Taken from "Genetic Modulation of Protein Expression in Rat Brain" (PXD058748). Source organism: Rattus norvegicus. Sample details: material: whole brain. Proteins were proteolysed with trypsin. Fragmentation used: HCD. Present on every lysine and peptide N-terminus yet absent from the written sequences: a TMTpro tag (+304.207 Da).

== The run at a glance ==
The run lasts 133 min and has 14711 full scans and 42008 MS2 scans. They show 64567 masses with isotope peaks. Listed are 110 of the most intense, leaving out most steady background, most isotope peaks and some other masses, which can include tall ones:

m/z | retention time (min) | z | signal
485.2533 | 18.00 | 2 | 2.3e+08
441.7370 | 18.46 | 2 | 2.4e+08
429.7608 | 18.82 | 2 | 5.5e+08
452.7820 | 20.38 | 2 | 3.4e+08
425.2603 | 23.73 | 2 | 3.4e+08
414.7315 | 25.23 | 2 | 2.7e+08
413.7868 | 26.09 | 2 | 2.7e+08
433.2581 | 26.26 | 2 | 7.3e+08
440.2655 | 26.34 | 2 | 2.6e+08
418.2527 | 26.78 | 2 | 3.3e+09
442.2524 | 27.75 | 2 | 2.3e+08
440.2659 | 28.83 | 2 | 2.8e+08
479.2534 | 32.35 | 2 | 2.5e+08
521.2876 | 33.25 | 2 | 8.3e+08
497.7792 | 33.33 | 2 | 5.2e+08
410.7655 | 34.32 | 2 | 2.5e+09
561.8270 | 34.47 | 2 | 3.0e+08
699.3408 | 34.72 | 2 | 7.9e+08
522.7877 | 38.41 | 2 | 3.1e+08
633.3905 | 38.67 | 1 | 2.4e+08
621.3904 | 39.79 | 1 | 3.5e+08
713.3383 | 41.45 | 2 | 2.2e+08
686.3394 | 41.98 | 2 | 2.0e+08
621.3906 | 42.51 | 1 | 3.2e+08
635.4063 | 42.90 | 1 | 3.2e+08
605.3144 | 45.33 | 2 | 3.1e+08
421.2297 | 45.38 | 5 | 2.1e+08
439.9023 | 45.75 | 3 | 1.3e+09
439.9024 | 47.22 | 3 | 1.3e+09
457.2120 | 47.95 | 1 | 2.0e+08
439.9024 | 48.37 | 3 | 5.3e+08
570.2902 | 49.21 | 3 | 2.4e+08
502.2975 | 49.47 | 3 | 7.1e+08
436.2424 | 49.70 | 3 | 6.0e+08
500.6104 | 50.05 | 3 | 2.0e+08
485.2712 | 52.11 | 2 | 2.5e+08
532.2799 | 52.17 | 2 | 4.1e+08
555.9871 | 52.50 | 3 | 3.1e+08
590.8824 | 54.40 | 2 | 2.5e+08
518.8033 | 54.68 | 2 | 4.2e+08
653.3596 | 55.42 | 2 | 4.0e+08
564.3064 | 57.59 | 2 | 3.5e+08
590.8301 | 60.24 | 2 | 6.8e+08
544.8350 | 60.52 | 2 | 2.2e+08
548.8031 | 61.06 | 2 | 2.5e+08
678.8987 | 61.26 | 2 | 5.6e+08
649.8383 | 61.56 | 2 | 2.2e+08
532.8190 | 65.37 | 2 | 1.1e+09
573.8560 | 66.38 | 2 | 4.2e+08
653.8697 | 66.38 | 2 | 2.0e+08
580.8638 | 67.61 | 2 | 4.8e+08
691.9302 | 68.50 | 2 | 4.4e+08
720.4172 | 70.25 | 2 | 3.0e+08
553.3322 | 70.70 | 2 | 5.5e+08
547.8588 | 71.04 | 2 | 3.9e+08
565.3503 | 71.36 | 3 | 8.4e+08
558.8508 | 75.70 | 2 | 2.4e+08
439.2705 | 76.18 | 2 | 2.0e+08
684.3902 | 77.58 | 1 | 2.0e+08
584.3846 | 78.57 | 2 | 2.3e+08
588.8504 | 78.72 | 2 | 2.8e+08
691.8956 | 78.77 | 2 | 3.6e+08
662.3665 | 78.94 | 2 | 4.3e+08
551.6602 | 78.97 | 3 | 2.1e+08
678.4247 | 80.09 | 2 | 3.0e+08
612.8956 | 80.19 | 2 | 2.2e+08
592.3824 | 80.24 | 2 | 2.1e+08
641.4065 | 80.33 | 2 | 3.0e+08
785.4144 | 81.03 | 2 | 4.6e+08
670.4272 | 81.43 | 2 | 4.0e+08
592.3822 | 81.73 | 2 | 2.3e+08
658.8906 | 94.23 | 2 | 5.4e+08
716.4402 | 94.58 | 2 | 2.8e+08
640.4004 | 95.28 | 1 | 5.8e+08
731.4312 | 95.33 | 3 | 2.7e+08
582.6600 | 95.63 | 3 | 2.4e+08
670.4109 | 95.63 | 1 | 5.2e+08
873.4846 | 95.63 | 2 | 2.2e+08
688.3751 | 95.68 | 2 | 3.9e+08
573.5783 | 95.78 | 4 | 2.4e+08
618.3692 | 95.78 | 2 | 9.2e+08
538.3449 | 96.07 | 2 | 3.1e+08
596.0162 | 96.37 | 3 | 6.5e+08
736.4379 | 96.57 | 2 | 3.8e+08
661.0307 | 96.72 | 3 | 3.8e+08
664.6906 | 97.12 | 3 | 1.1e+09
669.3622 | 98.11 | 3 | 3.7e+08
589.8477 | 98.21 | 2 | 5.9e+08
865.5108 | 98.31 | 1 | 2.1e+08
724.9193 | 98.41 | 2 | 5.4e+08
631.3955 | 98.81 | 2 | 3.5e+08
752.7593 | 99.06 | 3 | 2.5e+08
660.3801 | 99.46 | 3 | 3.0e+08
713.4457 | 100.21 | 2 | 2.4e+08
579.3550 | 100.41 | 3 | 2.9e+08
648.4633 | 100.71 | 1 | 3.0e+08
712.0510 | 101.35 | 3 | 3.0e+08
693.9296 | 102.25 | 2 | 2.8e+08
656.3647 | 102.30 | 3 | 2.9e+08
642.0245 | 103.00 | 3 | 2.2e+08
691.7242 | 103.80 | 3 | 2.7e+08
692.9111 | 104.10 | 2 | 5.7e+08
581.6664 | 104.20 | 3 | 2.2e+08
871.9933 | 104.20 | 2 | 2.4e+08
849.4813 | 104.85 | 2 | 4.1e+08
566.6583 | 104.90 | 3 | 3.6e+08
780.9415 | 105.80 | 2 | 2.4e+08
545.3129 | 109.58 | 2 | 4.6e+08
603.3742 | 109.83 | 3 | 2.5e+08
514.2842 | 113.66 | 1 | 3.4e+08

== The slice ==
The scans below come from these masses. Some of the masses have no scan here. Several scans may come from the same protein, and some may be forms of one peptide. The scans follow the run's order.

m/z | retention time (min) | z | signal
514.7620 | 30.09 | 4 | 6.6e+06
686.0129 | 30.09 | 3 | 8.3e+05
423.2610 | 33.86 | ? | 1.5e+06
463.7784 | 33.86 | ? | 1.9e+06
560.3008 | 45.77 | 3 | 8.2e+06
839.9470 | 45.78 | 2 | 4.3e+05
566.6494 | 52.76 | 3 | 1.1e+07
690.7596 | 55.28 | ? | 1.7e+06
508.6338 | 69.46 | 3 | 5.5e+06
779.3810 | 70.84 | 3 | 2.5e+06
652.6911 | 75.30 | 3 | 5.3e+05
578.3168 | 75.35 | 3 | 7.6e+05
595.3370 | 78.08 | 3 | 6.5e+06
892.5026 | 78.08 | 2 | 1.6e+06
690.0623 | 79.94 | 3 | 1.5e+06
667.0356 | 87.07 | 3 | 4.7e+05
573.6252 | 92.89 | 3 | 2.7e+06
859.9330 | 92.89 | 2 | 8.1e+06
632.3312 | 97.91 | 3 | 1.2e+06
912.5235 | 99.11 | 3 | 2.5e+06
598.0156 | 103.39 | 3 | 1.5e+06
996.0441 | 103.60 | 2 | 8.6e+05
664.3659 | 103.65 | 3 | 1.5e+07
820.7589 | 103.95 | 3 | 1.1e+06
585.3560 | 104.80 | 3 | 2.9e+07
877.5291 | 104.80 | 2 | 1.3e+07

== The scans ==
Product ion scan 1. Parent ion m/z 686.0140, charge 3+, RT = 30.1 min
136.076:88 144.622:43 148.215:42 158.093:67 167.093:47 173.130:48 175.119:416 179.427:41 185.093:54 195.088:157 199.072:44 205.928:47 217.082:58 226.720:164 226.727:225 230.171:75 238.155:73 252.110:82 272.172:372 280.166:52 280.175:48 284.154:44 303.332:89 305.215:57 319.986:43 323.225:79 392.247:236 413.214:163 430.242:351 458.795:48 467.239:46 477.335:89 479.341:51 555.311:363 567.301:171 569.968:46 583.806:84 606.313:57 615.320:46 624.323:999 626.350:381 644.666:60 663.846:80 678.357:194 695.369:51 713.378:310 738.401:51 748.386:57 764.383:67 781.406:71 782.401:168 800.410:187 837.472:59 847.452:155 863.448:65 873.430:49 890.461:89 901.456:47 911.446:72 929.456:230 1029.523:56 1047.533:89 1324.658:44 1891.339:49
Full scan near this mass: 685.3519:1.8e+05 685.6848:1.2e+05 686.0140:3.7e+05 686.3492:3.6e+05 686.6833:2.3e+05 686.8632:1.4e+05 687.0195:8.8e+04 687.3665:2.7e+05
Candidate: SYASSETM(+15.99)VRGHGPTR (99%)
Fragment annotation:
  136.076 imm(Y)
  158.093 y_1-17
  167.093 internal-GH-28
  175.119 y_1
  195.088 internal-GH
  199.072 internal-SE-18
  217.082 internal-SE
  252.110 internal-GHG
  284.154 y_5^2
  305.215 whole tag
  392.247 b_1
  413.214 y_4-17
  430.242 y_4
  555.311 b_2
  567.301 y_5
  606.313 y_6-18
  624.323 y_6
  626.350 b_3
  695.369 b_4-18
  713.378 b_4
  782.401 b_5-18
  800.410 b_5
  901.456 a_6
  911.446 b_6-18
  929.456 b_6

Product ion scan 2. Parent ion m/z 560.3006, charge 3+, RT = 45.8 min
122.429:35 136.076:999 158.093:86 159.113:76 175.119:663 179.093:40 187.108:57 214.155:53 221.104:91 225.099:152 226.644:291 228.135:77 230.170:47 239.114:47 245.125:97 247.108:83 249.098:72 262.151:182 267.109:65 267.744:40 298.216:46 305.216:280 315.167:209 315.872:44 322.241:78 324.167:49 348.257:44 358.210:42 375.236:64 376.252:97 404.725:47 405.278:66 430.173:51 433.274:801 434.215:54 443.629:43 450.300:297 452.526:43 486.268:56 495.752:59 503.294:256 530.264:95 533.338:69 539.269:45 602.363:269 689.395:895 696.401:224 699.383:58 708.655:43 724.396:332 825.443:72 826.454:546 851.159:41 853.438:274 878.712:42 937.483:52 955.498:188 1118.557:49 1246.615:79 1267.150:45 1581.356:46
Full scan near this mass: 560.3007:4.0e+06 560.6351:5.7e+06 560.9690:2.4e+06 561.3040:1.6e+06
Candidate: QQYEHSVQISR (99%)
Fragment annotation:
  136.076 imm(Y)
  158.093 y_1-17
  159.113 internal-SV-28
  175.119 y_1
  187.108 internal-SV
  225.099 internal-HS
  228.135 internal-VQ
  239.114 internal-EH-28
  245.125 y_2-17
  249.098 internal-EH-18
  262.151 y_2
  267.109 internal-EH
  305.216 whole tag
  315.167 internal-SVQ
  324.167 internal-HSV
  358.210 y_3-17
  375.236 y_3
  404.725 y_7-18^2
  405.278 a_1
  430.173 internal-YEH
  433.274 b_1
  486.268 y_4-17
  495.752 b_5^2
  503.294 y_4
  530.264 b_6-18^2
  533.338 a_2
  539.269 b_6^2
  602.363 y_5
  689.395 y_6
  696.401 a_3
  724.396 b_3
  825.443 a_4
  826.454 y_7
  853.438 b_4
  937.483 y_8-18
  955.498 y_8
  1118.557 y_9
  1246.615 y_10

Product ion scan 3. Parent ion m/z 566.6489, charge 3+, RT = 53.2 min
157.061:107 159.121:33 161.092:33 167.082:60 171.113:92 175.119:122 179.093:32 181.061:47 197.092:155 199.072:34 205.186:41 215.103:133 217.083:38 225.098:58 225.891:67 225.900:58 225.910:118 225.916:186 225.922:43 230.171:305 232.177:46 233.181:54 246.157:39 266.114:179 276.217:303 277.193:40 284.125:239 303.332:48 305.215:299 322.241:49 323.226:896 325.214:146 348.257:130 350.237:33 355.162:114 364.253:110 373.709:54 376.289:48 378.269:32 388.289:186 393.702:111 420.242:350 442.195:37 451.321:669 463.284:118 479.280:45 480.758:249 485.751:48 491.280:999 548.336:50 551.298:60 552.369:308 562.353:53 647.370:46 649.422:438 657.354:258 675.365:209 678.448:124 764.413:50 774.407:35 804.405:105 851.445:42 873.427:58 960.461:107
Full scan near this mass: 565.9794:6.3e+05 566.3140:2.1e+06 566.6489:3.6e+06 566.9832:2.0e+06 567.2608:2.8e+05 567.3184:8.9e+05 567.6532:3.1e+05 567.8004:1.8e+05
Candidate: DAPSESSAPTK (98%)
Fragment annotation:
  199.072 internal-SE-18
  217.083 internal-SE
  305.215 whole tag
  325.214 y_3^2
  420.242 b_1
  451.321 y_1
  463.284 a_2
  491.280 b_2
  552.369 y_2
  647.370 a_4
  649.422 y_3
  657.354 b_4-18
  675.365 b_4
  804.405 b_5
  873.427 b_6-18
  960.461 b_7-18

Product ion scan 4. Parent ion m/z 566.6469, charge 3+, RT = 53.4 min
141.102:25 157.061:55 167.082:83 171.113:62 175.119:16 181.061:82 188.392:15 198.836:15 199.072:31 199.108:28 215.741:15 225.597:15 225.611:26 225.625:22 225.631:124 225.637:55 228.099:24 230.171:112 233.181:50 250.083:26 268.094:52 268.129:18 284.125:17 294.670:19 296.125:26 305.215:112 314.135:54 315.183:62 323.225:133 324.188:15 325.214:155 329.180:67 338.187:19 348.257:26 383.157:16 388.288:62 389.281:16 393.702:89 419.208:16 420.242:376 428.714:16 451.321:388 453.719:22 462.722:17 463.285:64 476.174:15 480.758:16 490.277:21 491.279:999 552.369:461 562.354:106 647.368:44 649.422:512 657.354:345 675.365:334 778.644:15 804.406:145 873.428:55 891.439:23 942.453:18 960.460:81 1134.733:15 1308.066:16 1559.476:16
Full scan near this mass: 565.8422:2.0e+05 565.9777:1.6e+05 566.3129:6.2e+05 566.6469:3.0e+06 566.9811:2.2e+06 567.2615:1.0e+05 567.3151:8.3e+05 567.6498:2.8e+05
The same precursor as scan 3 and at about the same time. Shared peaks include that scan's b_1, b_2, b_4, b_5, y_1, y_2, y_3 and y_3^2.
Candidate: DAPSESSAPTK (99%)
Fragment annotation:
  171.113 internal-PT-28
  199.108 internal-PT
  296.125 internal-PSE-18
  305.215 whole tag
  314.135 internal-PSE
  325.214 y_3^2
  420.242 b_1
  451.321 y_1
  463.285 a_2
  491.279 b_2
  552.369 y_2
  647.368 a_4
  649.422 y_3
  657.354 b_4-18
  675.365 b_4
  804.406 b_5
  873.428 b_6-18
  891.439 b_6
  960.460 b_7-18

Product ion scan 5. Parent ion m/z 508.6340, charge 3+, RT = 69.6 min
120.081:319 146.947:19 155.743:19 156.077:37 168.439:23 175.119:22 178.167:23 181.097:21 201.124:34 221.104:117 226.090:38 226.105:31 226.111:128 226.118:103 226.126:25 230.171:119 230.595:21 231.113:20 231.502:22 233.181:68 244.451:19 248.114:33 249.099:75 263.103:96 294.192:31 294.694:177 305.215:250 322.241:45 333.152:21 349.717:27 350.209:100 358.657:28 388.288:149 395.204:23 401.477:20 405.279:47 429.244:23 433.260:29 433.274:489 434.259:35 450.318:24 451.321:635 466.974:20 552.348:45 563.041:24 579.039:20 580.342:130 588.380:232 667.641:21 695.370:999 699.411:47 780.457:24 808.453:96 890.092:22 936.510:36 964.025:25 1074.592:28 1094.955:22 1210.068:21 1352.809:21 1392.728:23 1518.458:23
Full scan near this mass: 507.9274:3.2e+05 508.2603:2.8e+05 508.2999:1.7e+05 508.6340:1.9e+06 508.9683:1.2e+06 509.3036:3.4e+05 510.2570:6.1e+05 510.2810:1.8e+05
Candidate: QFDIQHK (95%)
Fragment annotation:
  120.081 imm(F)
  263.103 internal-FD
  294.694 y_2^2
  305.215 whole tag
  350.209 y_3-17^2
  405.279 a_1
  433.274 b_1
  451.321 y_1
  552.348 a_2
  580.342 b_2
  588.380 y_2
  695.370 b_3
  699.411 y_3-17
  780.457 a_4
  808.453 b_4
  936.510 b_5
  1074.592 y_6-17

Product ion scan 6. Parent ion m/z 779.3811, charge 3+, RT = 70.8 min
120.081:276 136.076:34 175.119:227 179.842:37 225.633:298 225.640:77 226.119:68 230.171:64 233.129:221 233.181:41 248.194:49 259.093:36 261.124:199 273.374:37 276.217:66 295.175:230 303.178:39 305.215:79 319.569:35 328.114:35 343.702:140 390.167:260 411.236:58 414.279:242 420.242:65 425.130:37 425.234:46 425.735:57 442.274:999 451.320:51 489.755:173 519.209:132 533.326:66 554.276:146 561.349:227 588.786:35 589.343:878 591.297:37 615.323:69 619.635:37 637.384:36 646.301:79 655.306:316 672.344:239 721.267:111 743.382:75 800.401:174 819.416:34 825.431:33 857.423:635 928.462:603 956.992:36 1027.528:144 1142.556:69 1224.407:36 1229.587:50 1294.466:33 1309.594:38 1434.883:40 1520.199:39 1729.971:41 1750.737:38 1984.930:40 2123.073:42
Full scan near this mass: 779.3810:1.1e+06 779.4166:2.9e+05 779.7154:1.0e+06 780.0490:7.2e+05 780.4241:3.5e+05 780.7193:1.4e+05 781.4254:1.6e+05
Candidate: HFPYEESDVAGGAGPQSQR (99%)
Fragment annotation:
  120.081 imm(F)
  136.076 imm(Y)
  175.119 y_1
  226.119 internal-PQ
  233.129 internal-PY-28
  259.093 internal-EE
  261.124 internal-PY
  295.175 b_2^2
  303.178 y_2
  305.215 whole tag
  343.702 b_3^2
  390.167 internal-PYE
  414.279 a_1
  425.234 b_4^2
  442.274 b_1
  489.755 b_5^2
  519.209 internal-PYEE
  554.276 b_6^2
  561.349 a_2
  588.786 b_7-18^2
  589.343 b_2
  615.323 y_5
  646.301 b_8-18^2
  655.306 b_8^2
  672.344 y_6
  721.267 internal-PYEESD
  743.382 y_7
  800.401 y_8
  857.423 y_9
  928.462 y_10
  1027.528 y_11
  1142.556 y_12
  1229.587 y_13
  1309.594 b_8

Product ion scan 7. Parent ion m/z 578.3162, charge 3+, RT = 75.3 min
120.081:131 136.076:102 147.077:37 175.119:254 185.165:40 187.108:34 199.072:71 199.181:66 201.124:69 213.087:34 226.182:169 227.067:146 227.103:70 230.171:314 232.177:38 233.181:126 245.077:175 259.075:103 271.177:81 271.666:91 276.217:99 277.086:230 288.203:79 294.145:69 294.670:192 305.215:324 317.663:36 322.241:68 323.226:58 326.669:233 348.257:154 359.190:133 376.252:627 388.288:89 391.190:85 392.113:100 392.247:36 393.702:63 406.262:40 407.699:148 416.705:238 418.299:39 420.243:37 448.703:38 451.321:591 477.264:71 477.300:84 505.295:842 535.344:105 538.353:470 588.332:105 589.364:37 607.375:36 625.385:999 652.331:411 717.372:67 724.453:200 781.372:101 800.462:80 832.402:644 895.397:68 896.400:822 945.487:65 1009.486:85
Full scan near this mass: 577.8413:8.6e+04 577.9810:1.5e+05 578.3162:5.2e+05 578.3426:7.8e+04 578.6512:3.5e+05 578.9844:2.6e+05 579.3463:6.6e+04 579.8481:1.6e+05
Candidate: AEM(+15.99)EDLVSSK (99%)
Fragment annotation:
  187.108 internal-VS
  227.067 internal-ED-18
  245.077 internal-ED
  259.075 internal-EM(+15.99)-18
  277.086 internal-EM(+15.99)
  305.215 whole tag
  348.257 a_1
  376.252 b_1
  392.113 internal-M(+15.99)ED
  451.321 y_1
  477.300 a_2
  505.295 b_2
  538.353 y_2
  588.332 b_3-64
  607.375 y_3-18
  625.385 y_3
  652.331 b_3
  717.372 b_4-64
  724.453 y_4
  781.372 b_4
  832.402 b_5-64
  896.400 b_5
  945.487 b_6-64
  1009.486 b_6

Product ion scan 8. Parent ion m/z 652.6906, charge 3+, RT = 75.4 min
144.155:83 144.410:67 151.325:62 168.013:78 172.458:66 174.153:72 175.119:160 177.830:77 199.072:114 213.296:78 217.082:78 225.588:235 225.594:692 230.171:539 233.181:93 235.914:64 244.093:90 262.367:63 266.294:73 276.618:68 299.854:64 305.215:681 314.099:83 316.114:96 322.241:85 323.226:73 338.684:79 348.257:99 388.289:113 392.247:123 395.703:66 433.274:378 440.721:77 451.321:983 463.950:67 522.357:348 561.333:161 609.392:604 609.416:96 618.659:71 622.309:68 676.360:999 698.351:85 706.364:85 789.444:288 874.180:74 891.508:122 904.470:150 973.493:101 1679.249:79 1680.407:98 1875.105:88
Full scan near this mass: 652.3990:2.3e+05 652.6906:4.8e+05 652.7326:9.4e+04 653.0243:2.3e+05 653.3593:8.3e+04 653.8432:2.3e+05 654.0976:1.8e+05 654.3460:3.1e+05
Candidate: QQDIDSENLSAK (99%)
Fragment annotation:
  199.072 internal-SE-18
  217.082 internal-SE
  244.093 internal-QD
  305.215 whole tag
  433.274 b_1
  451.321 y_1
  522.357 y_2
  561.333 b_2
  609.392 y_3
  676.360 b_3
  789.444 b_4
  904.470 b_5
  973.493 b_6-18

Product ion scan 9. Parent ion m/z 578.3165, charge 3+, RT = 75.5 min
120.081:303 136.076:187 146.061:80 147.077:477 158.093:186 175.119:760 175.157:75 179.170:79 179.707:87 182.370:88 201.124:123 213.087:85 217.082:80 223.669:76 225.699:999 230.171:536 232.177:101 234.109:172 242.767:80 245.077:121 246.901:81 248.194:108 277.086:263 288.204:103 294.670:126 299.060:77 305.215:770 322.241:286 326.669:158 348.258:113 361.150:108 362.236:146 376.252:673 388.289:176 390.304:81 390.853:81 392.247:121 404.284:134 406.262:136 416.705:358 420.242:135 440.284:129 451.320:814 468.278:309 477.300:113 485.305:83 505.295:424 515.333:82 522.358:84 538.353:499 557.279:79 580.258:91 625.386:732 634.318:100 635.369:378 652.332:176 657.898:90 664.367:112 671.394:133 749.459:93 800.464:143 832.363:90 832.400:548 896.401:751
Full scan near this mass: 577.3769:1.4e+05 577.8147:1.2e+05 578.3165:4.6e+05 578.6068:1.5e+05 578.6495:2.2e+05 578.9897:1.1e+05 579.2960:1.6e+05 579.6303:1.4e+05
Same precursor as scan 7 and at about the same time. Shared peaks include that scan's b_1, b_2, b_3, b_5, y_1, y_2 and y_3.
Candidate: AEM(+15.99)EDLVSSK (99%)
Fragment annotation:
  305.215 whole tag
  348.258 a_1
  376.252 b_1
  451.320 y_1
  477.300 a_2
  505.295 b_2
  538.353 y_2
  625.386 y_3
  634.318 b_3-18
  652.332 b_3
  832.400 b_5-64
  896.401 b_5

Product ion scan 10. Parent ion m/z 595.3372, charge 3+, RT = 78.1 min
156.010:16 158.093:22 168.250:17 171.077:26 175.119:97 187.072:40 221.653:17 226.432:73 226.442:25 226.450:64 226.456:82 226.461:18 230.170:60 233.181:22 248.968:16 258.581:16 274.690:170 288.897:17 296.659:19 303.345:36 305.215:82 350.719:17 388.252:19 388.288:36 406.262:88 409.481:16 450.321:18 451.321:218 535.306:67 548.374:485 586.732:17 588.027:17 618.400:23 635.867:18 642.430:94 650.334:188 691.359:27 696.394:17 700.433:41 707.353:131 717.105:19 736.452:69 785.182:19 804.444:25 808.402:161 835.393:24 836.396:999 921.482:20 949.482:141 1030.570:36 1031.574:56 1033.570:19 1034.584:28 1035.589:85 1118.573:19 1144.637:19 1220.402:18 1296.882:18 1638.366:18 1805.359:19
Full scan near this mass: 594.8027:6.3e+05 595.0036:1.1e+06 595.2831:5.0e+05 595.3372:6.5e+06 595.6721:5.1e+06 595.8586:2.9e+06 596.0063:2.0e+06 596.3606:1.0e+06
Candidate: TEDGEIVSTPK (99%)
Fragment annotation:
  187.072 internal-GE
  274.690 y_2^2
  305.215 whole tag
  406.262 b_1
  451.321 y_1
  535.306 b_2
  548.374 y_2
  650.334 b_3
  707.353 b_4
  736.452 y_4
  808.402 a_5
  836.396 b_5
  921.482 a_6
  949.482 b_6

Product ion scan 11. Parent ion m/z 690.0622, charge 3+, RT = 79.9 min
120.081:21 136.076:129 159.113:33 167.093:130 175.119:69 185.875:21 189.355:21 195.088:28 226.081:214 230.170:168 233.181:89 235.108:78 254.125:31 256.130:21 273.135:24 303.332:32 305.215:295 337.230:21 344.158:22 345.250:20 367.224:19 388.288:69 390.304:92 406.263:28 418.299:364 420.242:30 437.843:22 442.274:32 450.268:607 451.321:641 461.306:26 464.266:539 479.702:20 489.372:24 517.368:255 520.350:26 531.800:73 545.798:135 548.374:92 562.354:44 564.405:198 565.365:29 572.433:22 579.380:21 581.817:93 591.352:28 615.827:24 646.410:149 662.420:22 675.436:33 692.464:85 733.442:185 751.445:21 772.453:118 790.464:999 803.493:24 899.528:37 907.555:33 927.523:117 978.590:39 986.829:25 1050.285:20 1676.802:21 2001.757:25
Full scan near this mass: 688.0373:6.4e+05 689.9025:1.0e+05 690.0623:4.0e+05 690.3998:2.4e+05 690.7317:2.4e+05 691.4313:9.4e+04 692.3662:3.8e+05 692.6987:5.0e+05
Candidate: LVESGHYASQQIK (99%)
Fragment annotation:
  136.076 imm(Y)
  167.093 internal-GH-28
  195.088 internal-GH
  235.108 internal-YA
  305.215 whole tag
  344.158 internal-SQQ
  390.304 a_1
  418.299 b_1
  451.321 y_1
  464.266 b_6^2
  489.372 a_2
  517.368 b_2
  545.798 b_7^2
  564.405 y_2
  615.827 b_9-18^2
  646.410 b_3
  675.436 y_3-17
  692.464 y_3
  733.442 b_4
  772.453 b_5-18
  790.464 b_5
  803.493 y_4-17
  899.528 a_6
  907.555 y_5
  927.523 b_6
  978.590 y_6

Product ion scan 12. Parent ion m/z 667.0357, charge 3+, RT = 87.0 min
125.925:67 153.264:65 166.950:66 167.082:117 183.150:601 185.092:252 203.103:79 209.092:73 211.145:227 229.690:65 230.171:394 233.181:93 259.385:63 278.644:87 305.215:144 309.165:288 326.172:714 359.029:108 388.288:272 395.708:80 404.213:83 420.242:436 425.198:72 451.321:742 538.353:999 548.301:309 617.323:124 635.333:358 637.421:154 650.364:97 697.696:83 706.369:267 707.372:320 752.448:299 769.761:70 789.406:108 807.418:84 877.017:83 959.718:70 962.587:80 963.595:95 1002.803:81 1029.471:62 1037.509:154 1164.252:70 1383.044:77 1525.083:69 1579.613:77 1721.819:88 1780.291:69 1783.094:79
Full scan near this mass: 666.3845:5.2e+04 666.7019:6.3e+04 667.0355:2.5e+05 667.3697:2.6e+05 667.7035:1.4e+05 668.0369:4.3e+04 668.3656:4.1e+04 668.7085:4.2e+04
Candidate: DQSATTEPLDVSK (99%)
Fragment annotation:
  183.150 internal-PL-28
  185.092 internal-TT-18
  203.103 internal-TT
  211.145 internal-PL
  305.215 whole tag
  326.172 internal-PLD
  420.242 b_1
  451.321 y_1
  538.353 y_2
  548.301 b_2
  617.323 b_3-18
  635.333 b_3
  637.421 y_3
  706.369 b_4
  752.448 y_4
  789.406 b_5-18
  807.418 b_5
  962.587 y_6
  963.595 y_6 isotope
  1037.509 b_7

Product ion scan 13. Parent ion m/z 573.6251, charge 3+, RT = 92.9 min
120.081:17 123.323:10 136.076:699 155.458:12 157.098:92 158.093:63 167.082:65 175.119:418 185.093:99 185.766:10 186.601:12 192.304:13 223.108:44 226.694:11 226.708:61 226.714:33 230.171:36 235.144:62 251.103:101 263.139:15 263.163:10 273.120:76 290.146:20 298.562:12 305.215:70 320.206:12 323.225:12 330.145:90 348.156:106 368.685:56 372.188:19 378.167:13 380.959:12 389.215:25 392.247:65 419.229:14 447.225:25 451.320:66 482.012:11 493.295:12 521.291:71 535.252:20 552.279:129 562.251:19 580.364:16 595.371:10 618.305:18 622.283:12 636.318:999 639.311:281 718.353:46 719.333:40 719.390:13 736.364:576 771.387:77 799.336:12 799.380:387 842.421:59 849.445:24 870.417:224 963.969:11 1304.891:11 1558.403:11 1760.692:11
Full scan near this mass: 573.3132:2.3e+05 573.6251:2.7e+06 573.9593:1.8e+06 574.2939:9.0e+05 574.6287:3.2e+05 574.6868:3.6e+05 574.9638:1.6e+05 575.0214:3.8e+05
Candidate: SEDYALPSYVDR (99%)
Fragment annotation:
  136.076 imm(Y)
  157.098 internal-PS-28
  158.093 y_1-17
  167.082 internal-PS-18
  175.119 y_1
  185.093 internal-PS
  186.601 y_3-17^2
  223.108 internal-SY-28
  235.144 internal-YV-28
  251.103 internal-SY
  263.139 internal-YV
  273.120 y_2-17
  290.146 y_2
  305.215 whole tag
  330.145 internal-PSY-18
  348.156 internal-PSY
  368.685 y_6^2
  372.188 y_3-17
  378.167 internal-YVD
  389.215 y_3
  392.247 b_1
  447.225 internal-PSYV
  493.295 a_2
  521.291 b_2
  535.252 y_4-17
  552.279 y_4
  562.251 internal-PSYVD
  618.305 b_3-18
  622.283 y_5-17
  636.318 b_3
  639.311 y_5
  718.353 y_6-18
  719.333 y_6-17
  736.364 y_6
  771.387 a_4
  799.380 b_4
  842.421 a_5
  849.445 y_7
  870.417 b_5

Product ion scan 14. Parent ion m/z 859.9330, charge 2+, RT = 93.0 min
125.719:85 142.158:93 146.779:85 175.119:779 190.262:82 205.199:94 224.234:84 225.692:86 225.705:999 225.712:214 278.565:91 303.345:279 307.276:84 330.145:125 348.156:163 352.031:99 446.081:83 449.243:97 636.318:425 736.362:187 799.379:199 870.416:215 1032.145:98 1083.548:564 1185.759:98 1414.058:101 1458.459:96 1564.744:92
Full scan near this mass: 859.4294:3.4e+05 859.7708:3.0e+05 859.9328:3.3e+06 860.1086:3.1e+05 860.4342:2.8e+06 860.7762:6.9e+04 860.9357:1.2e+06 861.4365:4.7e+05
The same neutral mass as scan 13, in a different charge state and at about the same time. The peaks in common include scan 13's b_3, b_4, b_5, y_1 and y_6.
Candidate: SEDYALPSYVDR (90%)
Fragment annotation:
  175.119 y_1
  330.145 internal-PSY-18
  348.156 internal-PSY
  636.318 b_3
  736.362 y_6
  799.379 b_4
  870.416 b_5
  1083.548 y_9

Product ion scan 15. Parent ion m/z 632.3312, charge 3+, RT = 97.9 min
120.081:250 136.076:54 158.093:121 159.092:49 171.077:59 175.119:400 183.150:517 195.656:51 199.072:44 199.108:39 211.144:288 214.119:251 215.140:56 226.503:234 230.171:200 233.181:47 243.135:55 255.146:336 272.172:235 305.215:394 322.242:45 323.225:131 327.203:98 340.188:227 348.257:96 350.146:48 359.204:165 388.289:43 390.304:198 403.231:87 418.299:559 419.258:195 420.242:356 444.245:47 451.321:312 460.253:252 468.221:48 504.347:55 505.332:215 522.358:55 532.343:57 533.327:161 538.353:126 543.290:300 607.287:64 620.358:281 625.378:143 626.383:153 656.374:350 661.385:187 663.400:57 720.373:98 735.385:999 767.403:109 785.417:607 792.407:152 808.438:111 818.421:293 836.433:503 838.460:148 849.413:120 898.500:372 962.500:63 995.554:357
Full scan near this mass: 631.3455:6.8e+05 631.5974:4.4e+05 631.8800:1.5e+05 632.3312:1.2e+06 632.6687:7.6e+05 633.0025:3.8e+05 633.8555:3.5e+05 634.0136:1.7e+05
Candidate: ISDDTPLEIM(+15.99)TSPR (99%)
Fragment annotation:
  158.093 y_1-17
  175.119 y_1
  255.146 y_2-17
  272.172 y_2
  305.215 whole tag
  340.188 internal-PLE
  359.204 y_3
  390.304 a_1
  418.299 b_1
  460.253 y_4
  505.332 b_2
  543.290 y_5-64
  607.287 y_5
  620.358 b_3
  656.374 y_6-64
  720.373 y_6
  735.385 b_4
  785.417 y_7-64
  808.438 a_5
  818.421 b_5-18
  836.433 b_5
  849.413 y_7
  898.500 y_8-64
  962.500 y_8
  995.554 y_9-64

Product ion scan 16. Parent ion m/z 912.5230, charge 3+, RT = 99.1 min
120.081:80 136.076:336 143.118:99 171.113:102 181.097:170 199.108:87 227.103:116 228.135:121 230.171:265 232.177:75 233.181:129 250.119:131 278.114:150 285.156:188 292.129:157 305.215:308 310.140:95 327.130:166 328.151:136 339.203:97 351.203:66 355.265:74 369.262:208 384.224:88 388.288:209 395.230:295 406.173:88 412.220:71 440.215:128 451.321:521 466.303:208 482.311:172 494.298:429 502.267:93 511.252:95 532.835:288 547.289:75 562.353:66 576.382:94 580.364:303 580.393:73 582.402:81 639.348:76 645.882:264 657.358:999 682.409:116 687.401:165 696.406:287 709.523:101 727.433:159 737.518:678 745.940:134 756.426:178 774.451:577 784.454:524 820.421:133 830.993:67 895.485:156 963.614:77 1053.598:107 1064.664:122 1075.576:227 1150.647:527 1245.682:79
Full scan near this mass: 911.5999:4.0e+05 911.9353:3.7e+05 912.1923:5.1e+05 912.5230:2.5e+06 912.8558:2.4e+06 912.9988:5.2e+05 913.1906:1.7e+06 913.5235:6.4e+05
Candidate: KPETPETVGIYQGFEK (99%)
Fragment annotation:
  120.081 imm(F)
  136.076 imm(Y)
  143.118 internal-GI-28
  171.113 internal-GI
  181.097 internal-TP-18
  199.108 internal-TP
  227.103 internal-PE
  292.129 internal-YQ
  305.215 whole tag
  310.140 internal-PET-18
  328.151 internal-PET
  369.262 b_1^2
  451.321 y_1
  482.311 b_3^2
  532.835 b_4^2
  562.353 y_2-18
  580.364 y_2
  645.882 b_6^2
  687.401 b_7-18^2
  696.406 b_7^2
  709.523 a_1
  727.433 y_3
  737.518 b_1
  745.940 b_8^2
  774.451 b_9^2
  784.454 y_4
  830.993 b_10^2
  895.485 y_5-17
  963.614 b_3
  1064.664 b_4
  1075.576 y_6
  1245.682 y_8

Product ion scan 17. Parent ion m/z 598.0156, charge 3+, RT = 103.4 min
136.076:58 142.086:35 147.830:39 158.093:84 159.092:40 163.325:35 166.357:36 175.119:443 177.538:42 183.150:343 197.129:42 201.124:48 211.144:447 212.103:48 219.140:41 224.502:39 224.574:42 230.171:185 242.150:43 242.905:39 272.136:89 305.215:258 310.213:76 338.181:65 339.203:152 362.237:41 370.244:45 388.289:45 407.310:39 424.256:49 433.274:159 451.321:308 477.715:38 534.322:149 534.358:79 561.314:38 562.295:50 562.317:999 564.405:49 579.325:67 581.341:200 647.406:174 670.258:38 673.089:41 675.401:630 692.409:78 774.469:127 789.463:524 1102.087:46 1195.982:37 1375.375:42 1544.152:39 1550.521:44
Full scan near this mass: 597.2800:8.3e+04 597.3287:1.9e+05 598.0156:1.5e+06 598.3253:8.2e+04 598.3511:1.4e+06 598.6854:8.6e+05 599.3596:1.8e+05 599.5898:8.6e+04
Candidate: GAELVQTPLQLYR (99%)
Fragment annotation:
  136.076 imm(Y)
  158.093 y_1-17
  175.119 y_1
  183.150 internal-PL-28
  211.144 internal-PL
  242.150 internal-LQ
  305.215 whole tag
  338.181 y_2
  339.203 internal-PLQ
  362.237 b_1
  433.274 b_2
  534.322 a_3
  561.314 y_4-18
  562.295 y_4-17
  562.317 b_3
  579.325 y_4
  647.406 a_4
  675.401 b_4
  692.409 y_5
  774.469 b_5
  789.463 y_6

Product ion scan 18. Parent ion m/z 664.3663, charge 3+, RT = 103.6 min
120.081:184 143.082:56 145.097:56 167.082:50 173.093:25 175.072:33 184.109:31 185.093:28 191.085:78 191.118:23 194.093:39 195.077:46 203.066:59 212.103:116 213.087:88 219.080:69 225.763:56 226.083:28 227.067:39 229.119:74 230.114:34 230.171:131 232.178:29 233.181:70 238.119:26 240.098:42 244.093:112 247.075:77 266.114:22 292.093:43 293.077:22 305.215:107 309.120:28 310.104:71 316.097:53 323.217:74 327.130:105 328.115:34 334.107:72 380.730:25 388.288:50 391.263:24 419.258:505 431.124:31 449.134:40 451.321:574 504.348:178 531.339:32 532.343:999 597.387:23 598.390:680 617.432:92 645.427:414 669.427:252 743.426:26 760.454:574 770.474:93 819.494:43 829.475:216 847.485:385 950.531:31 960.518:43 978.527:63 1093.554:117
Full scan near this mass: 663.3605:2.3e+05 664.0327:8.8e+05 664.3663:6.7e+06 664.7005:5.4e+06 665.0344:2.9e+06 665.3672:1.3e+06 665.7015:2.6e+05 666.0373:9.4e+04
Candidate: NLIDSMDQTAFK (99%)
Fragment annotation:
  120.081 imm(F)
  145.097 internal-TA-28
  173.093 internal-TA
  175.072 internal-DS-28
  191.085 internal-SM-28
  203.066 internal-DS
  212.103 internal-QT-18
  219.080 internal-SM
  229.119 internal-ID
  230.114 internal-QT
  244.093 internal-DQ
  247.075 internal-MD
  305.215 whole tag
  316.097 internal-DSM-18
  334.107 internal-DSM
  391.263 a_1
  419.258 b_1
  449.134 internal-DSMD
  451.321 y_1
  504.348 a_2
  532.343 b_2
  598.390 y_2
  617.432 a_3
  645.427 b_3
  669.427 y_3
  743.426 b_4-17
  760.454 b_4
  770.474 y_4
  819.494 a_5
  829.475 b_5-18
  847.485 b_5
  950.531 a_6
  960.518 b_6-18
  978.527 b_6
  1093.554 b_7

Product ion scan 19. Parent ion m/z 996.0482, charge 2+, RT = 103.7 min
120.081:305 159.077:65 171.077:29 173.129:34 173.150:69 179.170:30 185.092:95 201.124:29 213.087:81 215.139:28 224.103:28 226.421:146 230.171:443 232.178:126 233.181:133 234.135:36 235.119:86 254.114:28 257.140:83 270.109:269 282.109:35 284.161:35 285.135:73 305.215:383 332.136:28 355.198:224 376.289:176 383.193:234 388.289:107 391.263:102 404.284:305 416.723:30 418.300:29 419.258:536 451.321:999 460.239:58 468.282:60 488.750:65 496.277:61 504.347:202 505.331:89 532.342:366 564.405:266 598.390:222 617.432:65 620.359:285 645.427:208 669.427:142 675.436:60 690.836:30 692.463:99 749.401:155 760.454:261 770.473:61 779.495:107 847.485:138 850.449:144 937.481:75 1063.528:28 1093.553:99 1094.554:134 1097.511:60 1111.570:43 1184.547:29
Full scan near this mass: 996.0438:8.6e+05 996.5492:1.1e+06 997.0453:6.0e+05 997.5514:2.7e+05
The same neutral mass as scan 18, in a different charge state and at about the same time. The peaks in common include scan 18's b_3, b_4, b_5, b_7, y_1, y_2, y_3 and y_4.
Candidate: NLIDSMDQTAFK (99%)
Fragment annotation:
  120.081 imm(F)
  305.215 whole tag
  391.263 a_1
  419.258 b_1
  451.321 y_1
  504.347 a_2
  532.342 b_2
  598.390 y_2
  617.432 a_3
  645.427 b_3
  669.427 y_3
  760.454 b_4
  770.473 y_4
  847.485 b_5
  1093.553 b_7
  1094.554 b_7 isotope

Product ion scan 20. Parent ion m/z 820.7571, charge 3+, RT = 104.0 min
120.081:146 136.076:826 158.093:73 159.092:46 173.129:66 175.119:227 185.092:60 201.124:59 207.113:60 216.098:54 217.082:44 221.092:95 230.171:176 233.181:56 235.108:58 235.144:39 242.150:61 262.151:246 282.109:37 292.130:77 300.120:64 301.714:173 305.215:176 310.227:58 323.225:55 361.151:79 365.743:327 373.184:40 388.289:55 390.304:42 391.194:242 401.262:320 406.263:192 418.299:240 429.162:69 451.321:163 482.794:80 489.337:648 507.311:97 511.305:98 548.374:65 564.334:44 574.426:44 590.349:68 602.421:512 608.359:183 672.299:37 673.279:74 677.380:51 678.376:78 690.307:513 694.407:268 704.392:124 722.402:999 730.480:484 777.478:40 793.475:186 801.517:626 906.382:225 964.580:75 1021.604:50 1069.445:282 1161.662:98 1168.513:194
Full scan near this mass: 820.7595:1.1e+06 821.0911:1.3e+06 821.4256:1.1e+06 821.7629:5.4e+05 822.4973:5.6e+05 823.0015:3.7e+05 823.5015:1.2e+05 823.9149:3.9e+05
Candidate: LAIQAYGASIVYSEPSDESR (99%)
Fragment annotation:
  136.076 imm(Y)
  158.093 y_1-17
  173.129 internal-SI-28
  175.119 y_1
  185.092 internal-PS
  201.124 internal-SI
  207.113 internal-AY-28
  216.098 internal-GAS
  217.082 internal-SE
  221.092 internal-YG
  235.108 internal-AY
  242.150 internal-IQ
  262.151 y_2
  282.109 internal-PSD-18
  292.130 internal-AYG
  300.120 internal-PSD
  305.215 whole tag
  373.184 y_3-18
  390.304 a_1
  391.194 y_3
  418.299 b_1
  429.162 internal-EPSD
  489.337 b_2
  574.426 a_3
  602.421 b_3
  672.299 y_6-18
  673.279 y_6-17
  690.307 y_6
  730.480 b_4
  801.517 b_5
  906.382 y_8
  964.580 b_6
  1021.604 b_7
  1069.445 y_9
  1161.662 b_9-18
  1168.513 y_10

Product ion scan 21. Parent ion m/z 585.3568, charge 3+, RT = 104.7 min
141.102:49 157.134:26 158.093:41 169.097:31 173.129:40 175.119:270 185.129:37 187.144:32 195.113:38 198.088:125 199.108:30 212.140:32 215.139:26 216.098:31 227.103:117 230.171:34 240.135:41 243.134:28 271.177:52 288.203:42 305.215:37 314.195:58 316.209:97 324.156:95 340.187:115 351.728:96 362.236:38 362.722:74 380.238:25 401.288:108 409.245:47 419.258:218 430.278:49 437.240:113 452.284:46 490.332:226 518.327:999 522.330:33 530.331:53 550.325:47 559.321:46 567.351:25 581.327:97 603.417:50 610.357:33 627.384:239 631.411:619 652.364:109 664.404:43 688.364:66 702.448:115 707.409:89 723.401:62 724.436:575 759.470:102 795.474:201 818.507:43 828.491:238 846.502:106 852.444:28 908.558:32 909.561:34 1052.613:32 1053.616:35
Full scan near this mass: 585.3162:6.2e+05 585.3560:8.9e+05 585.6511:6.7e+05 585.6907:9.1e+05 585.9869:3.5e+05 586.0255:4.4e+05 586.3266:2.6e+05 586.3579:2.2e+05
Candidate: GGVIAGSLAPPELIR (99%)
Fragment annotation:
  141.102 internal-AP-28
  157.134 internal-IA-28
  158.093 y_1-17
  169.097 internal-AP
  175.119 y_1
  185.129 internal-IA
  195.113 internal-PP
  198.088 internal-AGS-18
  199.108 internal-PE-28
  215.139 internal-EL-28
  216.098 internal-AGS
  227.103 internal-PE
  243.134 internal-EL
  271.177 y_2-17
  288.203 y_2
  305.215 whole tag
  314.195 y_5^2
  324.156 internal-PPE
  340.187 internal-PEL
  362.236 b_1
  362.722 y_6^2
  401.288 y_3
  419.258 b_2
  437.240 internal-PPEL
  490.332 a_3
  518.327 b_3
  530.331 y_4
  550.325 internal-PPELI
  603.417 a_4
  610.357 y_5-17
  627.384 y_5
  631.411 b_4
  702.448 b_5
  707.409 y_6-17
  724.436 y_6
  759.470 b_6
  795.474 y_7
  818.507 a_7
  828.491 b_7-18
  846.502 b_7
  908.558 y_8
  909.561 y_8 isotope
  1052.613 y_10
  1053.616 y_10 isotope

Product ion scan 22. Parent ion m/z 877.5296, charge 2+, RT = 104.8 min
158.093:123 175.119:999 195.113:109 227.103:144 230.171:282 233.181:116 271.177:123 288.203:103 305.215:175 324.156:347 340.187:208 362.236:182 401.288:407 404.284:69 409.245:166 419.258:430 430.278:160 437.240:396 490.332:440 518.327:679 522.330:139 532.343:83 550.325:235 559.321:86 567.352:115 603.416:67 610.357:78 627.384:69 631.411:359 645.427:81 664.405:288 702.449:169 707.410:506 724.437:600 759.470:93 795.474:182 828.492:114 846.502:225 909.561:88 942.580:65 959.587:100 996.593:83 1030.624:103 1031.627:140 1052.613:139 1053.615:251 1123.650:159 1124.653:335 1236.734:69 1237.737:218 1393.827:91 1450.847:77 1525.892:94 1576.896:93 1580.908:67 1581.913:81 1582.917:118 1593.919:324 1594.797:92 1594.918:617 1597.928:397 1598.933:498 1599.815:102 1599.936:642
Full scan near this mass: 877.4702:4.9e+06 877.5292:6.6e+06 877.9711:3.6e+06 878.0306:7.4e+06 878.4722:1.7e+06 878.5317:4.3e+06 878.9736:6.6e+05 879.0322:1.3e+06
The same neutral mass as scan 21, in a different charge state and at about the same time. Recurring here: that scan's b_7, y_1, y_2, y_3, y_5, y_6, y_7 and y_10.
Candidate: GGVIAGSLAPPELIR (99%)
Fragment annotation:
  158.093 y_1-17
  175.119 y_1
  195.113 internal-PP
  227.103 internal-PE
  271.177 y_2-17
  288.203 y_2
  305.215 whole tag
  324.156 internal-PPE
  340.187 internal-PEL
  362.236 b_1
  401.288 y_3
  419.258 b_2
  437.240 internal-PPEL
  490.332 a_3
  518.327 b_3
  550.325 internal-PPELI
  603.416 a_4
  610.357 y_5-17
  627.384 y_5
  631.411 b_4
  702.449 b_5
  707.410 y_6-17
  724.437 y_6
  759.470 b_6
  795.474 y_7
  828.492 b_7-18
  846.502 b_7
  959.587 b_8
  1030.624 b_9
  1052.613 y_10
  1123.650 y_11
  1236.734 y_12

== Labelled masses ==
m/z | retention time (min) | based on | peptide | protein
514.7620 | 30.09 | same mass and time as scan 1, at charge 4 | SYASSETM(+15.99)VRGHGPTR | Gfap
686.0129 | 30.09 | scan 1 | SYASSETM(+15.99)VRGHGPTR | Gfap
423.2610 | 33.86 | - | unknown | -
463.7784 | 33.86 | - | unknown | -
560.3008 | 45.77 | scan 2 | QQYEHSVQISR | Sec14l2
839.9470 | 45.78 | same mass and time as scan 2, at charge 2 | QQYEHSVQISR | Sec14l2
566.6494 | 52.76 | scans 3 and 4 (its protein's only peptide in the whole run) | DAPSESSAPTK | Pdzd8 (rests on one peptide)
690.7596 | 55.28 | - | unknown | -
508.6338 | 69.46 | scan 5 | QFDIQHK | Nos1
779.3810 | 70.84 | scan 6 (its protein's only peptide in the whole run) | HFPYEESDVAGGAGPQSQR | Sbf2 (rests on one peptide)
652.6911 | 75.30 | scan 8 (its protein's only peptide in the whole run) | QQDIDSENLSAK | Naa16 (rests on one peptide)
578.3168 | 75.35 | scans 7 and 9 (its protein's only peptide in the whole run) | AEM(+15.99)EDLVSSK | Myh11 (rests on one peptide)
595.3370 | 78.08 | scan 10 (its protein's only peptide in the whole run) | TEDGEIVSTPK | Nup160 (rests on one peptide)
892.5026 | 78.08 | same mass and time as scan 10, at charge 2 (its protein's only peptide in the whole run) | TEDGEIVSTPK | Nup160 (rests on one peptide)
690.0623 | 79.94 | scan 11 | LVESGHYASQQIK | Trio
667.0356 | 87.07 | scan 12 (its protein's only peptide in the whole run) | DQSATTEPLDVSK | Ttbk2 (rests on one peptide)
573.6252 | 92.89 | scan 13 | SEDYALPSYVDR | Cox4i1
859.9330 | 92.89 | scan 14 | SEDYALPSYVDR | Cox4i1
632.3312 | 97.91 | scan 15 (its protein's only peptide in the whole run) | ISDDTPLEIM(+15.99)TSPR | Bcas3 (rests on one peptide)
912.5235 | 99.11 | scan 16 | KPETPETVGIYQGFEK | Prkcd
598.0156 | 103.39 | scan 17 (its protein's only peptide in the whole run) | GAELVQTPLQLYR | Lyrm9 (rests on one peptide)
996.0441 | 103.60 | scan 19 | NLIDSMDQTAFK | Prkcd
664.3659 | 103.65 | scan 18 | NLIDSMDQTAFK | Prkcd
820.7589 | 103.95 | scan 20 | LAIQAYGASIVYSEPSDESR | Srr
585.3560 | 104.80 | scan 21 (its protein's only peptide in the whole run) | GGVIAGSLAPPELIR | Acsf2 (rests on one peptide)
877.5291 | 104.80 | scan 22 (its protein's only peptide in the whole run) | GGVIAGSLAPPELIR | Acsf2 (rests on one peptide)

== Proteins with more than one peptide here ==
- Scans 16, 18 and 19: 2 peptides of Protein kinase C delta type (Prkcd, P09215). These scans cover residues 301-316 and 648-659 of its 673 residues.